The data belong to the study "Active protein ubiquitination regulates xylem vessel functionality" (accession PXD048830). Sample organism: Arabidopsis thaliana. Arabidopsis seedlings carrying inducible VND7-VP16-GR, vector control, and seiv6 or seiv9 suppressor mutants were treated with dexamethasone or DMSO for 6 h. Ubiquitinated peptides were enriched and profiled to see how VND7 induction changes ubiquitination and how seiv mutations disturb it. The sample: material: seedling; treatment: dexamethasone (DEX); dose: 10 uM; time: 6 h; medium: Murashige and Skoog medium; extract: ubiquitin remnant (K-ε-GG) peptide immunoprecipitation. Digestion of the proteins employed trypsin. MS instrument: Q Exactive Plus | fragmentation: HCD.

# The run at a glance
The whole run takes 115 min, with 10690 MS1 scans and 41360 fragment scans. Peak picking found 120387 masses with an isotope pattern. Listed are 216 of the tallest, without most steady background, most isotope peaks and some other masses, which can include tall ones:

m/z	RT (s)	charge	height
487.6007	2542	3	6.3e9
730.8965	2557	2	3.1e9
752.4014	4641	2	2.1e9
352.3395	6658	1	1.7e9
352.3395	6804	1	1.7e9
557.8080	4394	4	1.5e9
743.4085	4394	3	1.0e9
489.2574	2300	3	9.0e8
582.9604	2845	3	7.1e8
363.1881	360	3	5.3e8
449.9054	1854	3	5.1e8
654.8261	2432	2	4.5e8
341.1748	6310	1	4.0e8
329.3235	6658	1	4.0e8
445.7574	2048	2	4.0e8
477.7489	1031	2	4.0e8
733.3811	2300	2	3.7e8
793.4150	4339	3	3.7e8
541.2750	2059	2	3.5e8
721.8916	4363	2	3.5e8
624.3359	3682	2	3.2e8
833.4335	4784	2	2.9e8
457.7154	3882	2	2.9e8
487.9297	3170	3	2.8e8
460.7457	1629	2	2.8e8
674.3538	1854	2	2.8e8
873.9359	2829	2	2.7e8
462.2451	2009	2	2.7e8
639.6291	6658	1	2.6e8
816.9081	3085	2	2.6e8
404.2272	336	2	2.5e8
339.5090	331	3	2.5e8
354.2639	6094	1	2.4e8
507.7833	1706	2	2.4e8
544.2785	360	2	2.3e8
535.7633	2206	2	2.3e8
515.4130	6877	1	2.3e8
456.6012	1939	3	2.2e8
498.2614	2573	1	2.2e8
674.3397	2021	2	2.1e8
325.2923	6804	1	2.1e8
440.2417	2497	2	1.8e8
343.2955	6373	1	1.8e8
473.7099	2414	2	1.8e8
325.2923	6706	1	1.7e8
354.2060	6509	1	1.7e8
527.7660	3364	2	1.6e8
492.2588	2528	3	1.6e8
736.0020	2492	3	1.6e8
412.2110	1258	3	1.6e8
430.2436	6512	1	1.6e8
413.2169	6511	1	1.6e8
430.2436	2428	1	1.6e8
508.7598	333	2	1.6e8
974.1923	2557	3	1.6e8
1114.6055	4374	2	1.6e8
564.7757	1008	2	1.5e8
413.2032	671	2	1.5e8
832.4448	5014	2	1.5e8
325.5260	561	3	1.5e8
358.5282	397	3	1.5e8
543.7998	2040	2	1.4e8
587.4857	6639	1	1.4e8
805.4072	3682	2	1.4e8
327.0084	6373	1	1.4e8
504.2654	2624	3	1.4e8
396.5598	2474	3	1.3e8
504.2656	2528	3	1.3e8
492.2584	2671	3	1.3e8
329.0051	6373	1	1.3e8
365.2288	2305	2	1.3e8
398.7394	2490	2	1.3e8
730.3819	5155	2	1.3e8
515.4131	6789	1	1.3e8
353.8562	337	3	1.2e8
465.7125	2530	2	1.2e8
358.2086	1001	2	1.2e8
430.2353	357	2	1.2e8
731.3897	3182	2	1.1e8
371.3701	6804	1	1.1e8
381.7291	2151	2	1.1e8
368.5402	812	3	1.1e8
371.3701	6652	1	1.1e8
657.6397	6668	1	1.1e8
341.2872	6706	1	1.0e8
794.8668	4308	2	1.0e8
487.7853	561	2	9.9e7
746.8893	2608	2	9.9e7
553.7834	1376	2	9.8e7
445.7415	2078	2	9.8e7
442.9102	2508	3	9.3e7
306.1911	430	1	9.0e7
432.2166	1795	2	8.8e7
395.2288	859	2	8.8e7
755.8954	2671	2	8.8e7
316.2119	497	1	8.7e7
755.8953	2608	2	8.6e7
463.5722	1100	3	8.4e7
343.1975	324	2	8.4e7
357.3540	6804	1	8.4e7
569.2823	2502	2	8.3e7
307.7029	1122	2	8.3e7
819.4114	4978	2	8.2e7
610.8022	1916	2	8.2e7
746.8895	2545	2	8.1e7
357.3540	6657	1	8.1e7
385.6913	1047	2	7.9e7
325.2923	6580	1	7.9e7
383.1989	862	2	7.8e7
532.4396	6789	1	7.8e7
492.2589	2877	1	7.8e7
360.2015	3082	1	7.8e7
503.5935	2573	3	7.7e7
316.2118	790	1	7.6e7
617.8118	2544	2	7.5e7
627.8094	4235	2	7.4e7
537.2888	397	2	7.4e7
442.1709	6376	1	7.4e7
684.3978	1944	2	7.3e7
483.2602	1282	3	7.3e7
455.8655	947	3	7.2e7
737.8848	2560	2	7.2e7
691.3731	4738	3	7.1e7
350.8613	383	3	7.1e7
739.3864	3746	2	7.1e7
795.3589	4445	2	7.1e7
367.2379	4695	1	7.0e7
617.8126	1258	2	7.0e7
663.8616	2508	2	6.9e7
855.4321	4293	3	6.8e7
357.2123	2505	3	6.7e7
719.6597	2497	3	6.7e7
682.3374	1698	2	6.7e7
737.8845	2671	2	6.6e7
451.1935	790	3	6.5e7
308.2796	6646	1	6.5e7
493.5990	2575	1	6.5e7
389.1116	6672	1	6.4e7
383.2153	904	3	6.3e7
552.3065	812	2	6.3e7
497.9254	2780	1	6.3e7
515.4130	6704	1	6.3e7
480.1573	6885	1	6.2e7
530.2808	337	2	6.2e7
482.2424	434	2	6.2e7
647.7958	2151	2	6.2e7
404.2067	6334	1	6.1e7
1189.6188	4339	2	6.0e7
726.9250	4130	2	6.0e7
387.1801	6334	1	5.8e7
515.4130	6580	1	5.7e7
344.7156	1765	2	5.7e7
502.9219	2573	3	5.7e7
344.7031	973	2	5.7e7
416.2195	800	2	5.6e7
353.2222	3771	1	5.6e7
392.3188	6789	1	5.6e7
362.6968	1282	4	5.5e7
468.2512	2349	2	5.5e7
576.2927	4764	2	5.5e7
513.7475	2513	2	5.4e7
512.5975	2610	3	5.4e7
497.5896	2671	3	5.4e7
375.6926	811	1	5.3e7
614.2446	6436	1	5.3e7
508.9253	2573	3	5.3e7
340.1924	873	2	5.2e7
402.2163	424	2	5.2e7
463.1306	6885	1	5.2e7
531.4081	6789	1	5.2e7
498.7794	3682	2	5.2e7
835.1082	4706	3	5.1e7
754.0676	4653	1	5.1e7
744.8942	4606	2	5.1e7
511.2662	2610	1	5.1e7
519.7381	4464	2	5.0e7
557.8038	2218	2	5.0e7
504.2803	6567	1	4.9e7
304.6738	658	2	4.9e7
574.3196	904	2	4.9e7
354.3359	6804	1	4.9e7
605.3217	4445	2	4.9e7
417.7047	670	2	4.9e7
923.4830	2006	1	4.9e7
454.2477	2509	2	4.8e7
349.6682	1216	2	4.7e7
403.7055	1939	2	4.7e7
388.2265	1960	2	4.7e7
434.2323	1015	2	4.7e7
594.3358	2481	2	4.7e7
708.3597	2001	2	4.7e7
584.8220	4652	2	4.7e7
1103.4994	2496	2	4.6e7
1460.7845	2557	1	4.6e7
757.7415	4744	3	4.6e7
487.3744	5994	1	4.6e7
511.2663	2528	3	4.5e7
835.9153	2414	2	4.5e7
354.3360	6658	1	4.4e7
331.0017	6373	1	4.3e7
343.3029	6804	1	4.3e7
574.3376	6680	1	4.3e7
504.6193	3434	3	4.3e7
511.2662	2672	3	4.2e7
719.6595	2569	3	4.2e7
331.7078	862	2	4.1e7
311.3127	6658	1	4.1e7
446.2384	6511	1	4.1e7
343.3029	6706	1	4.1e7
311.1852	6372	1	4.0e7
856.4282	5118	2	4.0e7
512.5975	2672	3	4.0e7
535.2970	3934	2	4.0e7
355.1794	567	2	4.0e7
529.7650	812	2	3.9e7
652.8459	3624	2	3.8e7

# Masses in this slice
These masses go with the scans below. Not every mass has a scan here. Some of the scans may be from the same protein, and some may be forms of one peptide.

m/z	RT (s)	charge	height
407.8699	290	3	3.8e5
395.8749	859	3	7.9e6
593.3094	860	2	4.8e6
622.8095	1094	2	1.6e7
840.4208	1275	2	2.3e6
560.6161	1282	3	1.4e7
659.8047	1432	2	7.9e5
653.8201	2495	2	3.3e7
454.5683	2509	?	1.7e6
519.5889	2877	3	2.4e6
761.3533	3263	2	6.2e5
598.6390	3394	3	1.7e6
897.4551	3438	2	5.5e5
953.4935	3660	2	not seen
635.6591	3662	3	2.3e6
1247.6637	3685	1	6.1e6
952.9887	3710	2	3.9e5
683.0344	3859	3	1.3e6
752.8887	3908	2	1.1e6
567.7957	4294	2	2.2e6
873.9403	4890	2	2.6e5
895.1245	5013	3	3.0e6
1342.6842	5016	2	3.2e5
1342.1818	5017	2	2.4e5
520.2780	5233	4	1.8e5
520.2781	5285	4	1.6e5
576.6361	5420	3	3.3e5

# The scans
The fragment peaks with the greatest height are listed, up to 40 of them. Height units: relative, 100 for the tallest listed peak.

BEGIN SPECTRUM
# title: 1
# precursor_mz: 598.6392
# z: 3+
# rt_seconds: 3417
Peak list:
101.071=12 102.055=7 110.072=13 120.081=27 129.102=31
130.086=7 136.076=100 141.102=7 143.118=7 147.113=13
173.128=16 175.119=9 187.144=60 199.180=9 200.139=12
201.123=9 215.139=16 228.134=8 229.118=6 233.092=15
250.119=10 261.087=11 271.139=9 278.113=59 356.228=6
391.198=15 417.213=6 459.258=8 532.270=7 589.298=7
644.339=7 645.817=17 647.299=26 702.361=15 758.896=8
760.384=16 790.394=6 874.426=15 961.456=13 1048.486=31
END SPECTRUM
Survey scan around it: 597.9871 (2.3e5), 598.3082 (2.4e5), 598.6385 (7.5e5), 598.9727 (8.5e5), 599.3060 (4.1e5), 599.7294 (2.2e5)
Peaks accounted for:
y4: 532.27
y5 +D: 647.30
y6 +L: 760.38
y7 +N: 874.43
y8 +S: 961.46
y9 +S: 1048.49
y10²⁺ +K(gg): 645.82
y11²⁺ +L: 702.36
y12²⁺ +I: 758.90
b2 +YN: 278.11
b3 +I: 391.20
y2-H2O: 229.12
b2-NH3: 261.09
a2: 250.12
NI-CO internal: 200.14
NI internal: 228.13
LK(gg) internal: 356.23
imm(E): 102.06
imm(Y): 136.08
Top candidate: YNILK(gg)SSNLDREEV - almost certain, 99%
Protein: E3 ubiquitin-protein ligase At1g12760 (At1g12760, Q9LN71)

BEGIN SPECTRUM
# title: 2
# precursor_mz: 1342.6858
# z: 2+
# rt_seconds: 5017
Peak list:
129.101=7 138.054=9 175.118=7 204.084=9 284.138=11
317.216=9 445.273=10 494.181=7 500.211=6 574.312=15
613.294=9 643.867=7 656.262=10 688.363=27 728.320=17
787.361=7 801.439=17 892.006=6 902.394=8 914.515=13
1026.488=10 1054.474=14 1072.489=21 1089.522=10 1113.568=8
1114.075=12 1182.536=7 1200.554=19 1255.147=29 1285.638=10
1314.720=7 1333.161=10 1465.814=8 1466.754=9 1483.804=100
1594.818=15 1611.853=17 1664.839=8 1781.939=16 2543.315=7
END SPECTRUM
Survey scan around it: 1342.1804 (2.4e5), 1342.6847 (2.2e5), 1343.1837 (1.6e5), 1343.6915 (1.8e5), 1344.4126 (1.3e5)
Peaks accounted for:
y3 +LGK: 317.22
y4 +Q: 445.27
y5 +E: 574.31
y6 +N: 688.36
y7 +I: 801.44
y8 +I: 914.52
y12: 1483.80
y13 +Q: 1611.85
y15 +GL: 1781.94
y19²⁺: 1113.57
y21²⁺ +PW: 1255.15
b7: 787.36
b8 +D: 902.39
b10 +GL: 1072.49
b11 +Q: 1200.55
y1-H2O: 129.10
y12-H2O: 1465.81
y12-NH3: 1466.75
y13-NH3: 1594.82
b6-H2O: 656.26
b10-H2O: 1054.47
b11-H2O: 1182.54
precursor-H2O²⁺: 1333.16
PW internal: 284.14
PWSE internal: 500.21
PWSEL internal: 613.29
PWSELD internal: 728.32
y19²⁺ M+1: 1114.08
Top candidate: SSPWSELDGLQPETK(gg)IINEQLGK via the M+1 peak - almost certain, 99%
Protein: Methylenetetrahydrofolate reductase (NADH) 1 (MTHFR1, Q9SE60)

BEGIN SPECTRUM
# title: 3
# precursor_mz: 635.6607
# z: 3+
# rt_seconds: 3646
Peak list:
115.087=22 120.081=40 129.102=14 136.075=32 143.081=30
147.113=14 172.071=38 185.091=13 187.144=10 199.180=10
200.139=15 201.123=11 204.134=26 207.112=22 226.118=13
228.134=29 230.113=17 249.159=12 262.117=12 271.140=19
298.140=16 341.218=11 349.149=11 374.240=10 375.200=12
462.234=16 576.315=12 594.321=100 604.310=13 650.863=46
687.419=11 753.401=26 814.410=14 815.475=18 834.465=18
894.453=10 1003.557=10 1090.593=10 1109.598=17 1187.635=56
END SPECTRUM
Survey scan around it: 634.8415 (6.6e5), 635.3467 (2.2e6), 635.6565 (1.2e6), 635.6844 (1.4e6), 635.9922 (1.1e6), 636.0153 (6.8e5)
Peaks accounted for:
y1 +K: 147.11
y2 +G: 204.13
y7: 834.47
y9 +FQ: 1109.60
y13²⁺: 753.40
b2 +GN: 172.07
b3 +V: 271.14
y1-H2O: 129.10
PEA internal: 298.14
VFQ internal: 375.20
imm(F): 120.08
Top candidate: GNVEPEAVFQTVSK(gg)TGK - highly likely, 90%
Protein: Copper transport protein CCH (CCH, O82089)

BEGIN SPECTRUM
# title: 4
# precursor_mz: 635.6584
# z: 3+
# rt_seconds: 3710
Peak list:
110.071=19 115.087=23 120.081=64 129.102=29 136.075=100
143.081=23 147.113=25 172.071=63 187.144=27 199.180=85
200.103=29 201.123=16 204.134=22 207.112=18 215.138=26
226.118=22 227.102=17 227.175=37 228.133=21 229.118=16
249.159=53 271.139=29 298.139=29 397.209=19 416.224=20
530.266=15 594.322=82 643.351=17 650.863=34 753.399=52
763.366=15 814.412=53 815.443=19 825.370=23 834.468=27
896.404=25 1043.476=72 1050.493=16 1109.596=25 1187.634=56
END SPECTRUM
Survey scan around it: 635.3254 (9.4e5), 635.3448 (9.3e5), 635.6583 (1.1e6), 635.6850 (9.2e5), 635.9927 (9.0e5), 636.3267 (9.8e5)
The same precursor as scan 3. Shared peaks include that scan's b2, b3, y1, y2, y7, y9 and y13²⁺.
Peaks accounted for:
y1 +K: 147.11
y2 +G: 204.13
y7: 834.47
y9 +FQ: 1109.60
y13²⁺: 753.40
b2 +GN: 172.07
b3 +V: 271.14
y1-H2O: 129.10
PEA internal: 298.14
PEAV internal: 397.21
imm(F): 120.08
Top candidate: GNVEPEAVFQTVSK(gg)TGK - highly likely, 90%
Protein: Copper transport protein CCH (CCH, O82089)

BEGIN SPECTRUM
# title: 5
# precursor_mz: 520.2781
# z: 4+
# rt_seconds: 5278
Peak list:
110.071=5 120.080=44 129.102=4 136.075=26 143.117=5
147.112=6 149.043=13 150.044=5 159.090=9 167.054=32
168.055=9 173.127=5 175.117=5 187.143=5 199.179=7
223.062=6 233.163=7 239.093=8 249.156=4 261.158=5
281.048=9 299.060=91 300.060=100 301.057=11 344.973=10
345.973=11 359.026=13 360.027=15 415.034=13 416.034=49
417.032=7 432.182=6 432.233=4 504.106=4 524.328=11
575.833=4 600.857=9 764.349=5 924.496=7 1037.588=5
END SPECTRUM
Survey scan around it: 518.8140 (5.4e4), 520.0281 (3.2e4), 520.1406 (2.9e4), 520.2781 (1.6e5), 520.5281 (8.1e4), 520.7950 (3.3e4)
Peaks accounted for:
y1 +R: 175.12
y4 +HVL: 524.33
y7 +DWV: 924.50
y8 +L: 1037.59
y9²⁺ +L: 575.83
b6: 764.35
imm(H): 110.07
imm(F): 120.08
imm(Y): 136.08
imm(W): 159.09
Top candidate: SK(gg)ADTFYLLDWVHVLR via the M+1 peak - more likely than not, 80%; else none of these - less likely, 20%
Protein: Probable leucine-rich repeat receptor-like serine/threonine-protein kinase At3g14840 (LRR-RLK, C0LGN2), if the peptide is right

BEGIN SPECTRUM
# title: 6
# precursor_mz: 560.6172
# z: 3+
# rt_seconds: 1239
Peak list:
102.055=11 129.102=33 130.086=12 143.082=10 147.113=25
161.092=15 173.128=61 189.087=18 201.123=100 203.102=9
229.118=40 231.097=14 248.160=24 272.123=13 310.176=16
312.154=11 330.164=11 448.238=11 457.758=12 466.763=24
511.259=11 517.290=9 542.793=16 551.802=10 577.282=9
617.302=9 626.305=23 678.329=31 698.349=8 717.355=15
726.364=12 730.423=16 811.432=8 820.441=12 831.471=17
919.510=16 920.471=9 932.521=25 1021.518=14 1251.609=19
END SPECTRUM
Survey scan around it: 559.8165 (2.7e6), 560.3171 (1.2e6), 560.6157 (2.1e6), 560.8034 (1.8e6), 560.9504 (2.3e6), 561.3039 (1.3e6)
Peaks accounted for:
y1 +K: 147.11
y2 +T: 248.16
y4 +AE: 448.24
y5 +E: 577.28
y6 +T: 678.33
y7 +K(gg): 920.47
y8 +T: 1021.52
y8²⁺: 511.26
y10 +TE: 1251.61
y10²⁺: 626.31
y12²⁺ +TV: 726.36
b2 +VE: 229.12
b3 +T: 330.16
y1-H2O: 129.10
y1-NH3: 130.09
y10-H2O²⁺: 617.30
y12-H2O²⁺: 717.36
b3-H2O: 312.15
a2: 201.12
ET-CO internal: 203.10
ET internal: 231.10
imm(E): 102.06
Top candidate: VETVTETK(gg)TEAETK - almost certain, 99%
Protein: Copper transport protein CCH (CCH, O82089)
Further peaks fit a co-eluting peptide: STTTGHLIYK/2 at m/z 560.80, with b2 189.09, y2 310.18, b7 698.35, y6 730.42, b8 811.43, y7 831.47, y8 932.52

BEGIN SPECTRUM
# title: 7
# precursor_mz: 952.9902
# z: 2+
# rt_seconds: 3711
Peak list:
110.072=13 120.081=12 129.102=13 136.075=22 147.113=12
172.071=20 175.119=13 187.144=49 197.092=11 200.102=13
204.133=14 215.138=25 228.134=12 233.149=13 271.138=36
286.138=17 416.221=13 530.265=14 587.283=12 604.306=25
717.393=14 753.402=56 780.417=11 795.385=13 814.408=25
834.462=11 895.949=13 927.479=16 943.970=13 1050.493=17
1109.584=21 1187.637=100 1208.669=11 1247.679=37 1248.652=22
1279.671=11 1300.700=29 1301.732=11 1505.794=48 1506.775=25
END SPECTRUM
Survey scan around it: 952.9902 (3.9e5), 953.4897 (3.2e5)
Same neutral mass as scan 3, at another charge. Recurring here: that scan's b2, b3, y1, y2, y7, y9 and y13²⁺.
Peaks accounted for:
y1 +K: 147.11
y2 +G: 204.13
y7: 834.46
y9 +FQ: 1109.58
y10 +V: 1208.67
y13 +PEA: 1505.79
y13²⁺: 753.40
b2 +GN: 172.07
b3 +V: 271.14
y1-H2O: 129.10
precursor-H2O²⁺: 943.97
imm(F): 120.08
Top candidate: GNVEPEAVFQTVSK(gg)TGK - highly likely, 95%
Protein: Copper transport protein CCH (CCH, O82089)

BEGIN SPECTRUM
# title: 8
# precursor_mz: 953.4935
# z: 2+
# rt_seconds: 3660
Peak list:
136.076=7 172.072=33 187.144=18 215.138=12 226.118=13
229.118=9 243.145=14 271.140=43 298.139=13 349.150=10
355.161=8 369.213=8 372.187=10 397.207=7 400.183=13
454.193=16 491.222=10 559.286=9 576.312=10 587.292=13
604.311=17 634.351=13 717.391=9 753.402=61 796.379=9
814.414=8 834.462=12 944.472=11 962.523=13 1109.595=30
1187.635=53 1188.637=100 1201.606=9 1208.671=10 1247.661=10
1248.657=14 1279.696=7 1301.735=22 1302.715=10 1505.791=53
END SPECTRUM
Peaks accounted for:
y5: 634.35
y7 +TV: 834.46
y8 +Q: 962.52
y9 +F: 1109.60
y10 +V: 1208.67
y11 +A: 1279.70
y13 +PE: 1505.79
y13²⁺: 753.40
b2 +GN: 172.07
b3 +V: 271.14
b4 +E: 400.18
b8: 796.38
a3: 243.15
a4: 372.19
precursor-NH3²⁺: 944.47
VE internal: 229.12
PEA internal: 298.14
PEAV internal: 397.21
Top candidate: GNVEPEAVFQTVSK(gg)TGK via the M+1 peak - more likely than not, 65%; else GNVEPEAVFQTVSKTGK(gg) via the M+1 peak - less likely, 35%
Too few site-determining ions to place the modification firmly.
Protein: Copper transport protein CCH (CCH, O82089)

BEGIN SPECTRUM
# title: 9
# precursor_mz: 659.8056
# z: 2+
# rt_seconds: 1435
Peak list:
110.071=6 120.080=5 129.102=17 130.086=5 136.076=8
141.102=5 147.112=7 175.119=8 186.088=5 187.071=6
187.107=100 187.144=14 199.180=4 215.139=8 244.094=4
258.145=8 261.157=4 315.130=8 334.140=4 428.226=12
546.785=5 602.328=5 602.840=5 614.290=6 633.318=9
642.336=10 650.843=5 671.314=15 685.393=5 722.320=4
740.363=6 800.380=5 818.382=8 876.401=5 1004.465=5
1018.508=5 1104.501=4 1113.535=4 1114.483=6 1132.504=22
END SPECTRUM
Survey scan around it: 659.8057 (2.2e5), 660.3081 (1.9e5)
Peaks accounted for: none made
Top candidate: unknown

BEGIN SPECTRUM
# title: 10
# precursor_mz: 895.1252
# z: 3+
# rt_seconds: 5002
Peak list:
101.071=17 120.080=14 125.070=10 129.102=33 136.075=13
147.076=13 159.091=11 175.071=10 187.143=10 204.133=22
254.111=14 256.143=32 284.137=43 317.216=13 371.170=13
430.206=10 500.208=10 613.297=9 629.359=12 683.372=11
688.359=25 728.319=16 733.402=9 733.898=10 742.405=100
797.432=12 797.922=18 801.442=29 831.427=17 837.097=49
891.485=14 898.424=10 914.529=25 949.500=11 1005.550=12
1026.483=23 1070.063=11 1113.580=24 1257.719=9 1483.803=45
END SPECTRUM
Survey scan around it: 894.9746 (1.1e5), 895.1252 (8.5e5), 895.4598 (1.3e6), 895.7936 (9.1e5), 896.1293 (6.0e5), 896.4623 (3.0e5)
Peaks accounted for:
y2 +GK: 204.13
y3 +L: 317.22
y6 +NEQ: 688.36
y7 +I: 801.44
y8 +I: 914.53
y10 +TK(gg): 1257.72
y10²⁺: 629.36
y12 +PE: 1483.80
y12²⁺: 742.41
y15²⁺ +GLQ: 891.49
y17²⁺ +LD: 1005.55
y18²⁺ +E: 1070.06
y19²⁺ +S: 1113.58
y21³⁺ +PW: 837.10
b2 +SS: 175.07
y1-H2O: 129.10
y12-H2O²⁺: 733.40
y12-NH3²⁺: 733.90
y13-H2O²⁺: 797.43
y13-NH3²⁺: 797.92
b3-H2O: 254.11
a2: 147.08
PW-CO internal: 256.14
PW internal: 284.14
SPW internal: 371.17
PWSE internal: 500.21
PWSEL internal: 613.30
PETK(gg)I internal: 683.37
PWSELD internal: 728.32
imm(Q): 101.07
imm(W): 159.09
Top candidate: SSPWSELDGLQPETK(gg)IINEQLGK - almost certain, 99%
Protein: Methylenetetrahydrofolate reductase (NADH) 1 (MTHFR1, Q9SE60)

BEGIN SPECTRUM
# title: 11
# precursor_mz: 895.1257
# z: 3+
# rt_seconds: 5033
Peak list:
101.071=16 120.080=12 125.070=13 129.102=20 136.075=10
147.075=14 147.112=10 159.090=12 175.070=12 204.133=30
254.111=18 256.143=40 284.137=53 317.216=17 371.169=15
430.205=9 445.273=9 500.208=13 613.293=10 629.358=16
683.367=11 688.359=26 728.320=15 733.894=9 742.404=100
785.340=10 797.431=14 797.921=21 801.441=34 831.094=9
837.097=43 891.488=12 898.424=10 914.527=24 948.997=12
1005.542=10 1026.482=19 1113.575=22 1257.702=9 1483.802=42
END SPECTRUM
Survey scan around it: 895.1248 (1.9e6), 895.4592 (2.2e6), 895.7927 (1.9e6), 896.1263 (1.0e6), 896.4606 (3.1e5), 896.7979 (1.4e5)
Same precursor as scan 10. The peaks in common include scan 10's y10, y10²⁺, y12, y12²⁺, y15²⁺, y17²⁺, y19²⁺ and y21³⁺.
Peaks accounted for:
y1 +K: 147.11
y2 +G: 204.13
y3 +L: 317.22
y4 +Q: 445.27
y6 +NE: 688.36
y7 +I: 801.44
y8 +I: 914.53
y10 +TK(gg): 1257.70
y10²⁺: 629.36
y12 +PE: 1483.80
y12²⁺: 742.40
y15²⁺ +GLQ: 891.49
y16²⁺ +D: 949.00
y17²⁺ +L: 1005.54
y19²⁺ +SE: 1113.58
y21³⁺ +PW: 837.10
b2 +SS: 175.07
y1-H2O: 129.10
y12-NH3²⁺: 733.89
y13-H2O²⁺: 797.43
y13-NH3²⁺: 797.92
b3-H2O: 254.11
a2: 147.08
PW-CO internal: 256.14
PW internal: 284.14
SPW internal: 371.17
PWSE internal: 500.21
PWSEL internal: 613.29
PETK(gg)I internal: 683.37
PWSELD internal: 728.32
imm(Q): 101.07
imm(W): 159.09
Top candidate: SSPWSELDGLQPETK(gg)IINEQLGK - almost certain, 99%
Protein: Methylenetetrahydrofolate reductase (NADH) 1 (MTHFR1, Q9SE60)

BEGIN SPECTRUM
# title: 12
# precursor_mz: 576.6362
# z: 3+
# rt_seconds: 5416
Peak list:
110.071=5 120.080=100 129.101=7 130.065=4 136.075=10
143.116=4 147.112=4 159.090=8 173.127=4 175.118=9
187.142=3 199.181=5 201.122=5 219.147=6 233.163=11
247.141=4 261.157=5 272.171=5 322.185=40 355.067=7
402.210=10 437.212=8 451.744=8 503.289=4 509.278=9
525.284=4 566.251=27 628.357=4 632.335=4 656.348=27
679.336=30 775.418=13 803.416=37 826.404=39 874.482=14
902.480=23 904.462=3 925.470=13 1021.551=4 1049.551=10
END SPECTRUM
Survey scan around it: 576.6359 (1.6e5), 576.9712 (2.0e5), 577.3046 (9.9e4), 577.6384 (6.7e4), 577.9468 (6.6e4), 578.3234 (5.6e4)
Peaks accounted for:
y1 +R: 175.12
y2 +F: 322.19
y3 +D: 437.21
y4 +E: 566.25
y5 +L: 679.34
y6 +F: 826.40
y7 +V: 925.47
b5: 509.28
b6 +F: 656.35
b7 +F: 803.42
b7²⁺: 402.21
b8 +V: 902.48
b8²⁺: 451.74
b9 +F: 1049.55
b9²⁺: 525.28
a6: 628.36
a7: 775.42
a8: 874.48
a9: 1021.55
FV-CO internal: 219.15
FL-CO internal: 233.16
FV internal: 247.14
FL internal: 261.16
imm(F): 120.08
Top candidate: RPPSAFFVFLEDFR - almost certain, 99%
Protein: High mobility group B protein 4 (HMGB4, Q42344)

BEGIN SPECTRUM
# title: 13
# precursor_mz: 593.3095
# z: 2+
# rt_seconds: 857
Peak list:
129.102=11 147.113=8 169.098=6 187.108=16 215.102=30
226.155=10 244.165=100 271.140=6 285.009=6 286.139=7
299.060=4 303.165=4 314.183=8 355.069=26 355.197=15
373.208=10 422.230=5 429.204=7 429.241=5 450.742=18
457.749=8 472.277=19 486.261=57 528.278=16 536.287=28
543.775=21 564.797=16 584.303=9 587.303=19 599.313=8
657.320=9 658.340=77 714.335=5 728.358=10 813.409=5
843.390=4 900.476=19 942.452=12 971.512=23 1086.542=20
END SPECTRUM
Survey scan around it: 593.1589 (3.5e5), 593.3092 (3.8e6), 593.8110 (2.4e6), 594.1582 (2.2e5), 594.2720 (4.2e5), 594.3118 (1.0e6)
Peaks accounted for:
y1 +K: 147.11
y2 +P: 244.17
y3 +E: 373.21
y4 +V: 472.28
y5 +D: 587.30
y6 +A: 658.34
y7 +K(gg): 900.48
y7²⁺: 450.74
y8 +A: 971.51
y8²⁺: 486.26
y9 +D: 1086.54
y9²⁺: 543.78
b2 +VD: 215.10
b3 +A: 286.14
b4 +K(gg): 528.28
b5 +A: 599.31
b6 +D: 714.34
b7 +V: 813.41
b8 +E: 942.45
y1-H2O: 129.10
y2-H2O: 226.16
y3-H2O: 355.20
a2: 187.11
precursor-H2O²⁺: 584.30
AK(gg) internal: 314.18
Top candidate: VDAK(gg)ADVEPK - almost certain, 99%
Protein: Copper transport protein CCH (CCH, O82089)

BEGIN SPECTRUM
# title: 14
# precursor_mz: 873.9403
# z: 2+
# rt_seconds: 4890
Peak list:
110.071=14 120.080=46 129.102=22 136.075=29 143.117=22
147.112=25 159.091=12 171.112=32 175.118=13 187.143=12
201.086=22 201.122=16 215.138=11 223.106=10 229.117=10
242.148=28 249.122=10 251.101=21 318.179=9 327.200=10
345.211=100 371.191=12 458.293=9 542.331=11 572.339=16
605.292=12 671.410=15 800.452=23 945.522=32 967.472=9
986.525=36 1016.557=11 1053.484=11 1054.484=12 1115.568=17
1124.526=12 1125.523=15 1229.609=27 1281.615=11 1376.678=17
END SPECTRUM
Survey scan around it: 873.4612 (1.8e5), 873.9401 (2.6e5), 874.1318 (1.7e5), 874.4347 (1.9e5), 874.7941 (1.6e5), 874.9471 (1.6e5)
Peaks accounted for:
y1 +K: 147.11
y3 +PT: 345.21
y4 +I: 458.29
y5 +N: 572.34
y6 +V: 671.41
y7 +E: 800.45
y8 +W: 986.53
y9 +E: 1115.57
y10 +N: 1229.61
y11 +F: 1376.68
b2 +GL: 171.11
b3 +A: 242.15
b4 +E: 371.19
y1-H2O: 129.10
y3-H2O: 327.20
a2: 143.12
AE internal: 201.09
EV-CO internal: 201.12
EV internal: 229.12
imm(F): 120.08
imm(W): 159.09
Top candidate: GLAEFNEWEVNIPTK - almost certain, 99%
Protein: Protein SIEVE ELEMENT OCCLUSION A (SEOA, Q93XX2)

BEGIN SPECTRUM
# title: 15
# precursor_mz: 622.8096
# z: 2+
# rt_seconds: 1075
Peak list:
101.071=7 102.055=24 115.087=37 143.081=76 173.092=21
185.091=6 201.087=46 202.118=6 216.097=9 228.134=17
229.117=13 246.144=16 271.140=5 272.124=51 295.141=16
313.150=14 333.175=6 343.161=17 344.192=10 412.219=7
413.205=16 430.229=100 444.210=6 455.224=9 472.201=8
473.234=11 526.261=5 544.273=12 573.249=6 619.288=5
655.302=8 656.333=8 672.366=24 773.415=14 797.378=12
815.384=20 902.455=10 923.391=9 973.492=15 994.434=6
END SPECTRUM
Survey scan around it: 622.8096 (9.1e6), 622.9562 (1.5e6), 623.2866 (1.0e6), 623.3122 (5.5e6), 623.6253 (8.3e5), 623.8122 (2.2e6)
Peaks accounted for:
y2 +QV: 246.14
y3 +S: 333.18
y4 +P: 430.23
y5 +K(gg): 672.37
y6 +T: 773.42
y7 +E: 902.46
y8 +A: 973.49
b2 +AA: 143.08
b3 +E: 272.12
b4 +A: 343.16
b5 +E: 472.20
b6 +T: 573.25
b7 +K(gg): 815.38
y2-H2O: 228.13
y2-NH3: 229.12
y4-H2O: 412.22
y4-NH3: 413.21
b7-H2O: 797.38
a2: 115.09
a5: 444.21
AE-CO internal: 173.09
PS internal: 185.09
AE internal: 201.09
SQ internal: 216.10
PSQ-H2O internal: 295.14
PSQ internal: 313.15
TK(gg) internal: 344.19
ETK(gg)-H2O internal: 455.22
ETK(gg) internal: 473.23
AETK(gg) internal: 544.27
imm(Q): 101.07
imm(E): 102.06
Top candidate: AAEAETK(gg)PSQV - almost certain, 99%
Protein: Copper transport protein CCH (CCH, O82089)

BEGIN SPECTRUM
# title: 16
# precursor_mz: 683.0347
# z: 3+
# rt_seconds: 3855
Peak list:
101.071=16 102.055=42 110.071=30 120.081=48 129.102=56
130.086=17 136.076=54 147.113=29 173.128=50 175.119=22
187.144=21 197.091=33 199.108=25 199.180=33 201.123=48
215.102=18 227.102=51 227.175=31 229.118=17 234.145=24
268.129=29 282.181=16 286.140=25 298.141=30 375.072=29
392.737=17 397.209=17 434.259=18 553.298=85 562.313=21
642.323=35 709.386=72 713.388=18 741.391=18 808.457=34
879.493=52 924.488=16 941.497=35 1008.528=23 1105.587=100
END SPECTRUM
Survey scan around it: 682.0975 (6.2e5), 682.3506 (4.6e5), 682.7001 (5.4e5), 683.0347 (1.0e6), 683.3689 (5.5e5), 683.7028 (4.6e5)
Peaks accounted for:
y1 +K: 147.11
y2 +S: 234.15
y4 +TV: 434.26
y5 +Q: 562.31
y6 +F: 709.39
y7 +V: 808.46
y8 +A: 879.49
y9 +E: 1008.53
y10 +P: 1105.59
y10²⁺: 553.30
b2 +VT: 201.12
b6: 713.39
b8 +VE: 941.50
y1-H2O: 129.10
y1-NH3: 130.09
b3-H2O: 282.18
b8-NH3: 924.49
a2: 173.13
EP-CO internal: 199.11
EP internal: 227.10
VE internal: 229.12
PEA internal: 298.14
PEAV internal: 397.21
imm(Q): 101.07
imm(E): 102.06
imm(F): 120.08
Top candidate: VTVK(gg)GNVEPEAVFQTVSK via the M+1 peak - almost certain, 99%
Protein: Copper transport protein CCH (CCH, O82089)

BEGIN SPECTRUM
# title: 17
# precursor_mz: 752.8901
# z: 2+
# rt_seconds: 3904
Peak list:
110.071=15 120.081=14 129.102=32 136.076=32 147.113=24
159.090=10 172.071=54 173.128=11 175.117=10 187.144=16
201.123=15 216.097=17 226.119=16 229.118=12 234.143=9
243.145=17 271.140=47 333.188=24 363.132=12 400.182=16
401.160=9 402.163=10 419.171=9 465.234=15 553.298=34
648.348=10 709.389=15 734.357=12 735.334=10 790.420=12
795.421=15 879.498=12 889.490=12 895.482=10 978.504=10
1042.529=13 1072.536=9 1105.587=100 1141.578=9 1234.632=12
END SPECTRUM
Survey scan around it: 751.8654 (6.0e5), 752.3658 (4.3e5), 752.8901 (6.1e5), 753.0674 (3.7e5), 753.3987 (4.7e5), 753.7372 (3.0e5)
Compared with scan 4, the neutral mass is about 400.19 Da lighter. Shared peaks include scan 4's b2, b3 and y1. Moved by the same mass, divided by the ion's charge: that scan's y13²⁺ to 553.30 (y10²⁺ here).
Peaks accounted for:
y1 +K: 147.11
y2 +S: 234.14
y6: 709.39
y8 +AV: 879.50
y10 +PE: 1105.59
y10²⁺: 553.30
y11 +E: 1234.63
b2 +GN: 172.07
b3 +V: 271.14
b4 +E: 400.18
y1-H2O: 129.10
a3: 243.15
TV-CO internal: 173.13
TV internal: 201.12
VE internal: 229.12
imm(F): 120.08
Top candidate: GNVEPEAVFQTVSK - highly likely, 90%
Protein: Copper transport protein CCH (CCH, O82089)

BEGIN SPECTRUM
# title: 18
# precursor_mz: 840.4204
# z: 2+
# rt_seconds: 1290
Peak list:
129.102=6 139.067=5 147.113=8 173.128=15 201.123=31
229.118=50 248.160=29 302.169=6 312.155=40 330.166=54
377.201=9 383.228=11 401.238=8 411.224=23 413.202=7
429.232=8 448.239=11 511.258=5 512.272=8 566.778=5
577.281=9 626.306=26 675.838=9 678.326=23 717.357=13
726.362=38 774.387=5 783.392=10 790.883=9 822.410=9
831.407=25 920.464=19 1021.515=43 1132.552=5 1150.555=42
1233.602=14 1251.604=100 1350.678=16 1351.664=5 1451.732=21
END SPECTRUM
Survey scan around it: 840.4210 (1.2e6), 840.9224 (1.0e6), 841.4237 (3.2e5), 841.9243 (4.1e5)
Same neutral mass as scan 6, at another charge. Recurring here: scan 6's y5, y6, y7, y8, y8²⁺, y10, y10²⁺ and y12²⁺.
Peaks accounted for:
y1 +K: 147.11
y2 +T: 248.16
y3 +E: 377.20
y4 +A: 448.24
y5 +E: 577.28
y6 +T: 678.33
y7 +K(gg): 920.46
y8 +T: 1021.52
y8²⁺: 511.26
y9 +E: 1150.56
y10 +T: 1251.60
y10²⁺: 626.31
y11 +V: 1350.68
y11²⁺: 675.84
y12 +T: 1451.73
y12²⁺: 726.36
y13²⁺ +E: 790.88
b2 +VE: 229.12
b3 +T: 330.17
b4 +V: 429.23
y1-H2O: 129.10
y9-H2O: 1132.55
y9-H2O²⁺: 566.78
y10-H2O: 1233.60
y12-H2O²⁺: 717.36
b3-H2O: 312.16
b4-H2O: 411.22
b5-H2O: 512.27
a2: 201.12
a3: 302.17
a4: 401.24
precursor-H2O²⁺: 831.41
Top candidate: VETVTETK(gg)TEAETK - almost certain, 99%
Protein: Copper transport protein CCH (CCH, O82089)

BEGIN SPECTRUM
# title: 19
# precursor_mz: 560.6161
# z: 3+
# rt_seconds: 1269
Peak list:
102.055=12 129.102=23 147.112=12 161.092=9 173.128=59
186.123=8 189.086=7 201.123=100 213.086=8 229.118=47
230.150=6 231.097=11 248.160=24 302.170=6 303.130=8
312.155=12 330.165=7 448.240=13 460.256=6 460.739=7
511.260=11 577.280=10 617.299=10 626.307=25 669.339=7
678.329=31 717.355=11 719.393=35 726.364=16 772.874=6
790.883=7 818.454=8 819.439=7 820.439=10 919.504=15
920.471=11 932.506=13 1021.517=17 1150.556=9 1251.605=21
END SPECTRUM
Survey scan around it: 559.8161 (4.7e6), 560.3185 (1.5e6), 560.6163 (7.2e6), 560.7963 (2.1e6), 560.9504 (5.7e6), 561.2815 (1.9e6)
The same neutral mass as scan 18, in a different charge state and at about the same time. The peaks in common include that scan's y7, y8, y8²⁺, y9, y10, y10²⁺, y12²⁺ and y13²⁺.
Peaks accounted for:
y1 +K: 147.11
y2 +T: 248.16
y4 +AE: 448.24
y5 +E: 577.28
y6 +T: 678.33
y7 +K(gg): 920.47
y7²⁺: 460.74
y8 +T: 1021.52
y8²⁺: 511.26
y9 +E: 1150.56
y10 +T: 1251.61
y10²⁺: 626.31
y12²⁺ +TV: 726.36
y13²⁺ +E: 790.88
b2 +VE: 229.12
b3 +T: 330.17
y1-H2O: 129.10
y2-H2O: 230.15
y10-H2O²⁺: 617.30
y12-H2O²⁺: 717.36
b3-H2O: 312.16
a2: 201.12
a3: 302.17
ET-H2O internal: 213.09
ET internal: 231.10
imm(E): 102.06
Top candidate: VETVTETK(gg)TEAETK - almost certain, 99%
Protein: Copper transport protein CCH (CCH, O82089)

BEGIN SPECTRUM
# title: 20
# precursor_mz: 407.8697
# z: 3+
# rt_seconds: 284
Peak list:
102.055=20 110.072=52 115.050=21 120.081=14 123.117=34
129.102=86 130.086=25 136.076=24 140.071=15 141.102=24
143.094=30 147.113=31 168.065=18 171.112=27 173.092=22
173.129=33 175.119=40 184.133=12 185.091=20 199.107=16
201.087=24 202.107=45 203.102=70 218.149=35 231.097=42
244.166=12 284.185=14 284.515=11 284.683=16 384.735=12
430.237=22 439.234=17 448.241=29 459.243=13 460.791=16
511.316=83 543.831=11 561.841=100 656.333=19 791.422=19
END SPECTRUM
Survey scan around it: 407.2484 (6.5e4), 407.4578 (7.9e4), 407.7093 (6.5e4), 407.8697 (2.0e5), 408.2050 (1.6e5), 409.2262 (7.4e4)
Peaks accounted for:
y1 +K: 147.11
y2 +A: 218.15
y4 +TE: 448.24
y6 +TK(gg): 791.42
b2 +TE: 231.10
y1-H2O: 129.10
y1-NH3: 130.09
a2: 203.10
imm(E): 102.06
Top candidate: TEAETK(gg)TEAK - almost certain, 99%
Protein: Copper transport protein CCH (CCH, O82089)

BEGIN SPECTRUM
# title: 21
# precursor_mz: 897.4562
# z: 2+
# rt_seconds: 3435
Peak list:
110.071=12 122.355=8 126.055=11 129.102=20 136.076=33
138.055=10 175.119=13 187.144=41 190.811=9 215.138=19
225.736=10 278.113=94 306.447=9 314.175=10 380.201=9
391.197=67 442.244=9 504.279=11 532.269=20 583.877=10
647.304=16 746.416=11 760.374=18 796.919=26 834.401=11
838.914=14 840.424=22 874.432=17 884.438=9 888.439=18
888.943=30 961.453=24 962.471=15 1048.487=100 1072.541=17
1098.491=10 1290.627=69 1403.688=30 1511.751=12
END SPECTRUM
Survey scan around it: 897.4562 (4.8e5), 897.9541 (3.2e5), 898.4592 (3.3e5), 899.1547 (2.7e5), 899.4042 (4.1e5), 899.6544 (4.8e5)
The same neutral mass as scan 1, at another charge and at about the same time. Shared peaks include that scan's b2, b3, y4, y5, y6, y7, y8 and y9.
Peaks accounted for:
y4: 532.27
y5 +D: 647.30
y6 +L: 760.37
y7 +N: 874.43
y8 +S: 961.45
y9 +S: 1048.49
y10 +K(gg): 1290.63
y11 +L: 1403.69
b2 +YN: 278.11
b3 +I: 391.20
b4 +L: 504.28
b5 +K(gg): 746.42
b13²⁺: 838.91
precursor-H2O²⁺: 888.44
precursor-NH3²⁺: 888.94
imm(Y): 136.08
Top candidate: YNILK(gg)SSNLDREEV - almost certain, 99%
Protein: E3 ubiquitin-protein ligase At1g12760 (At1g12760, Q9LN71)

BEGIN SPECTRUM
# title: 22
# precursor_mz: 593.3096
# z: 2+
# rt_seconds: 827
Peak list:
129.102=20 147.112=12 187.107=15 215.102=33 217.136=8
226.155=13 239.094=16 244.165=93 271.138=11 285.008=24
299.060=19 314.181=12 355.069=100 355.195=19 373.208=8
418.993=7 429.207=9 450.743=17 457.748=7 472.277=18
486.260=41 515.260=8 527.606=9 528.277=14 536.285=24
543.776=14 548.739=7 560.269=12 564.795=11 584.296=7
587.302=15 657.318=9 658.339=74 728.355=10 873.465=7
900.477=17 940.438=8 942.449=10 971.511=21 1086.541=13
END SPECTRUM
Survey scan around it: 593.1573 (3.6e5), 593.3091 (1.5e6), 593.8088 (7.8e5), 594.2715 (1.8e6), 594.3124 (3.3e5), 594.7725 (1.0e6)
The same precursor as scan 13. Shared peaks include that scan's y5, y6, y7, y7²⁺, y8, y8²⁺, y9 and y9²⁺.
Peaks accounted for:
y1 +K: 147.11
y2 +P: 244.17
y3 +E: 373.21
y4 +V: 472.28
y5 +D: 587.30
y6 +A: 658.34
y7 +K(gg): 900.48
y7²⁺: 450.74
y8 +A: 971.51
y8²⁺: 486.26
y9 +D: 1086.54
y9²⁺: 543.78
b2 +VD: 215.10
b4 +AK(gg): 528.28
b8: 942.45
y1-H2O: 129.10
y2-H2O: 226.16
y3-H2O: 355.20
a2: 187.11
precursor-H2O²⁺: 584.30
AK(gg) internal: 314.18
DAK(gg) internal: 429.21
Top candidate: VDAK(gg)ADVEPK - almost certain, 99%
Protein: Copper transport protein CCH (CCH, O82089)

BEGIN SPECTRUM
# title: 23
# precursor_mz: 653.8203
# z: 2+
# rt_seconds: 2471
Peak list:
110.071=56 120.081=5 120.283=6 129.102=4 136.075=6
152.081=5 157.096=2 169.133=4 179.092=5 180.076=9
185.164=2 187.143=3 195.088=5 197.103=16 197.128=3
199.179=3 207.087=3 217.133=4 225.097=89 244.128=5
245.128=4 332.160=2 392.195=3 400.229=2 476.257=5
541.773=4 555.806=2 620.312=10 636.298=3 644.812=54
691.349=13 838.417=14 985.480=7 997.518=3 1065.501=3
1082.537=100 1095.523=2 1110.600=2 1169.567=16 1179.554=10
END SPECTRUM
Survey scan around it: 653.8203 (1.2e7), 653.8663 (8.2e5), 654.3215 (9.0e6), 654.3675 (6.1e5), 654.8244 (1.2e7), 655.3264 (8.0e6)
Peaks accounted for: none made
Top candidate: no reliable match

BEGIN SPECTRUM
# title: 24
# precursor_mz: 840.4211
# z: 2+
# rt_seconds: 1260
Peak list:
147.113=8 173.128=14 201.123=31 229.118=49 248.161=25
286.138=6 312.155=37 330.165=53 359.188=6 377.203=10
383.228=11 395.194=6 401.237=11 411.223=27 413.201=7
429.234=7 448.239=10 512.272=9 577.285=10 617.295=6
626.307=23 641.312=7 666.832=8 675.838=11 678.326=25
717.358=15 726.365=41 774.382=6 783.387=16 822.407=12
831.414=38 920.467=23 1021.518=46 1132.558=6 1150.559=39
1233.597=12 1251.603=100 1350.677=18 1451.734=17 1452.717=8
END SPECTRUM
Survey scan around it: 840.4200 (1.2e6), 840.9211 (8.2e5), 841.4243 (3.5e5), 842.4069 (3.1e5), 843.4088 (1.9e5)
Same neutral mass as scan 19, at another charge and at about the same time. Shared peaks include scan 19's y5, y6, y7, y8, y9, y10, y10²⁺ and y12²⁺.
Peaks accounted for:
y1 +K: 147.11
y2 +T: 248.16
y3 +E: 377.20
y4 +A: 448.24
y5 +E: 577.29
y6 +T: 678.33
y7 +K(gg): 920.47
y8 +T: 1021.52
y9 +E: 1150.56
y10 +T: 1251.60
y10²⁺: 626.31
y11 +V: 1350.68
y11²⁺: 675.84
y12 +T: 1451.73
y12²⁺: 726.37
b2 +VE: 229.12
b3 +T: 330.17
b4 +V: 429.23
y3-H2O: 359.19
y9-H2O: 1132.56
y10-H2O: 1233.60
y10-H2O²⁺: 617.30
y11-H2O²⁺: 666.83
y12-H2O²⁺: 717.36
b3-H2O: 312.16
b4-H2O: 411.22
b5-H2O: 512.27
b6-H2O: 641.31
a2: 201.12
a4: 401.24
precursor-H2O²⁺: 831.41
Top candidate: VETVTETK(gg)TEAETK - almost certain, 99%
Protein: Copper transport protein CCH (CCH, O82089)

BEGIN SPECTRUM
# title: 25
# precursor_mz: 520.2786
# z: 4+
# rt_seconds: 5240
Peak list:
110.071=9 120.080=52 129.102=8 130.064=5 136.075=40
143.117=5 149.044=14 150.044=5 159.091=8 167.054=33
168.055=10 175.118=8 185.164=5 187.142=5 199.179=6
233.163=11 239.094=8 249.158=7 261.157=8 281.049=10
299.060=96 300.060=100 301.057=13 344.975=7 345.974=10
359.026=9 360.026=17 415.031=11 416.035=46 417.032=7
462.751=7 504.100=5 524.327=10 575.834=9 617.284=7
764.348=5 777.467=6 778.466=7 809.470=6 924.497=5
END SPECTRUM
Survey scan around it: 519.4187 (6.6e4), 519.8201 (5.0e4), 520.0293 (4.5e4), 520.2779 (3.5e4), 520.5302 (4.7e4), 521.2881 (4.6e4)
Peaks accounted for:
y1 +R: 175.12
y4 +HVL: 524.33
y6 +WV: 809.47
y7 +D: 924.50
y7²⁺: 462.75
y9²⁺ +LL: 575.83
b5: 617.28
b6 +F: 764.35
imm(H): 110.07
imm(F): 120.08
imm(Y): 136.08
imm(W): 159.09
Top candidate: SK(gg)ADTFYLLDWVHVLR via the M+1 peak - highly likely, 85%; else none of these - less likely, 15%
Protein: Probable leucine-rich repeat receptor-like serine/threonine-protein kinase At3g14840 (LRR-RLK, C0LGN2)

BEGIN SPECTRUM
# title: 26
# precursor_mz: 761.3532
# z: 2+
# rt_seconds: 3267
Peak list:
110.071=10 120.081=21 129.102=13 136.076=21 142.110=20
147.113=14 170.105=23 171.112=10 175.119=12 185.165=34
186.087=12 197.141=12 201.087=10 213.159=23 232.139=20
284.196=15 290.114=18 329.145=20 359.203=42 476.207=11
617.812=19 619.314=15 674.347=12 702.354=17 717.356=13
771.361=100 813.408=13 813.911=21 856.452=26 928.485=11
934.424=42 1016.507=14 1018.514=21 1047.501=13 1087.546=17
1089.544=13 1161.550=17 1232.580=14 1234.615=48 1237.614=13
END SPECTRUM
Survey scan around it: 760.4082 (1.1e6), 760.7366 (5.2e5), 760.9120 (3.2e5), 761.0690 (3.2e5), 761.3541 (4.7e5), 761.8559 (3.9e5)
Peaks accounted for:
y1 +R: 175.12
y3 +PS: 359.20
y7: 771.36
y8 +Y: 934.42
y9 +L: 1047.50
y10 +N: 1161.55
y6-NH3²⁺: 329.15
imm(Y): 136.08
Top candidate: SWSNLYPEADPSR - almost certain, 99%
Protein: a variant or close relative of Methylenetetrahydrofolate reductase (NADH) 1 (MTHFR1, Q9SE60)

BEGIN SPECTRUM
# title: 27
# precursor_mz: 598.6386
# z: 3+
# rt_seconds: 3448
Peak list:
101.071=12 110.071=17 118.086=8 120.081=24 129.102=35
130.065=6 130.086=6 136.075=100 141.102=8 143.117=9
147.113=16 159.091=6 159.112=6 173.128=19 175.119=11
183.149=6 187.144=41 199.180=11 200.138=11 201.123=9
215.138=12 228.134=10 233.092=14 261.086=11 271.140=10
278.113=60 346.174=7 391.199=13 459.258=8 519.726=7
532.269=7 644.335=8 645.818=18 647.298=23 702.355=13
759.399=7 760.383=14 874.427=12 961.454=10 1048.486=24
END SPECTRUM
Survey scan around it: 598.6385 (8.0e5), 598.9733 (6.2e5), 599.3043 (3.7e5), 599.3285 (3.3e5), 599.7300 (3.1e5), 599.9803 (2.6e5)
The same precursor as scan 1. Recurring here: that scan's y4, y5, y6, y7, y8, y9, y10²⁺ and y11²⁺.
Peaks accounted for:
y1 +V: 118.09
y4 +REE: 532.27
y5 +D: 647.30
y6 +L: 760.38
y7 +N: 874.43
y8 +S: 961.45
y9 +S: 1048.49
y10²⁺ +K(gg): 645.82
y11²⁺ +L: 702.36
b2 +YN: 278.11
b3 +I: 391.20
b2-NH3: 261.09
NI-CO internal: 200.14
NI internal: 228.13
imm(Y): 136.08
Top candidate: YNILK(gg)SSNLDREEV - almost certain, 99%
Protein: E3 ubiquitin-protein ligase At1g12760 (At1g12760, Q9LN71)

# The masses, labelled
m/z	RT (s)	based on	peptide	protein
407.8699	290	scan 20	TEAETK(gg)TEAK	CCH
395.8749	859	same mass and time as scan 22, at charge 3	VDAK(gg)ADVEPK	CCH
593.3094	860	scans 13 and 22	VDAK(gg)ADVEPK	CCH
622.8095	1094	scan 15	AAEAETK(gg)PSQV	CCH
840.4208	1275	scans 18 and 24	VETVTETK(gg)TEAETK	CCH
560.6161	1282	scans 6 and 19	VETVTETK(gg)TEAETK	CCH
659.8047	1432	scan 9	unassigned	-
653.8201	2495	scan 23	unassigned	-
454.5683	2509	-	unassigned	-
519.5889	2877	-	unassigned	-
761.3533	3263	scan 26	SWSNLYPEADPSR	a variant or close relative of MTHFR1
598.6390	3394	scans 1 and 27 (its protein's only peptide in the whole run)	YNILK(gg)SSNLDREEV	At1g12760 (rests on one peptide)
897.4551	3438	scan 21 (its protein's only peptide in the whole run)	YNILK(gg)SSNLDREEV	At1g12760 (rests on one peptide)
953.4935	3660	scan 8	GNVEPEAVFQTVSK(gg)TGK via the M+1 peak (site uncertain)	CCH
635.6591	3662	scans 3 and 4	GNVEPEAVFQTVSK(gg)TGK	CCH
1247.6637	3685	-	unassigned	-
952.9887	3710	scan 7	GNVEPEAVFQTVSK(gg)TGK	CCH
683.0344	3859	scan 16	VTVK(gg)GNVEPEAVFQTVSK via the M+1 peak	CCH
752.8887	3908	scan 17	GNVEPEAVFQTVSK	CCH
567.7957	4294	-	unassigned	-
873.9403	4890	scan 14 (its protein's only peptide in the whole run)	GLAEFNEWEVNIPTK	SEOA (rests on one peptide)
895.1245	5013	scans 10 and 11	SSPWSELDGLQPETK(gg)IINEQLGK	MTHFR1
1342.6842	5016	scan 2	SSPWSELDGLQPETK(gg)IINEQLGK via the M+1 peak	MTHFR1
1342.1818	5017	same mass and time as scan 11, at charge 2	SSPWSELDGLQPETK(gg)IINEQLGK	MTHFR1
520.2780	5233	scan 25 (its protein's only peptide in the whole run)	SK(gg)ADTFYLLDWVHVLR via the M+1 peak	LRR-RLK (rests on one peptide)
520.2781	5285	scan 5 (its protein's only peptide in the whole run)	SK(gg)ADTFYLLDWVHVLR via the M+1 peak (uncertain)	LRR-RLK, if the peptide is right (rests on one peptide)
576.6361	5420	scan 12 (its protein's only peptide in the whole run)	RPPSAFFVFLEDFR	HMGB4 (rests on one peptide)

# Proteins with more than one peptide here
- Scans 2, 10, 11 and 26: 2 peptides of Methylenetetrahydrofolate reductase (NADH) 1 (MTHFR1, Q9SE60) or of its close relatives.
- Scans 3, 4, 6, 7, 8, 13, 15, 16, 17, 18, 19, 20, 22 and 24: 7 peptides of Copper transport protein CCH (CCH, O82089). These scans cover residues 42-62 and 83-121 of its 121 residues.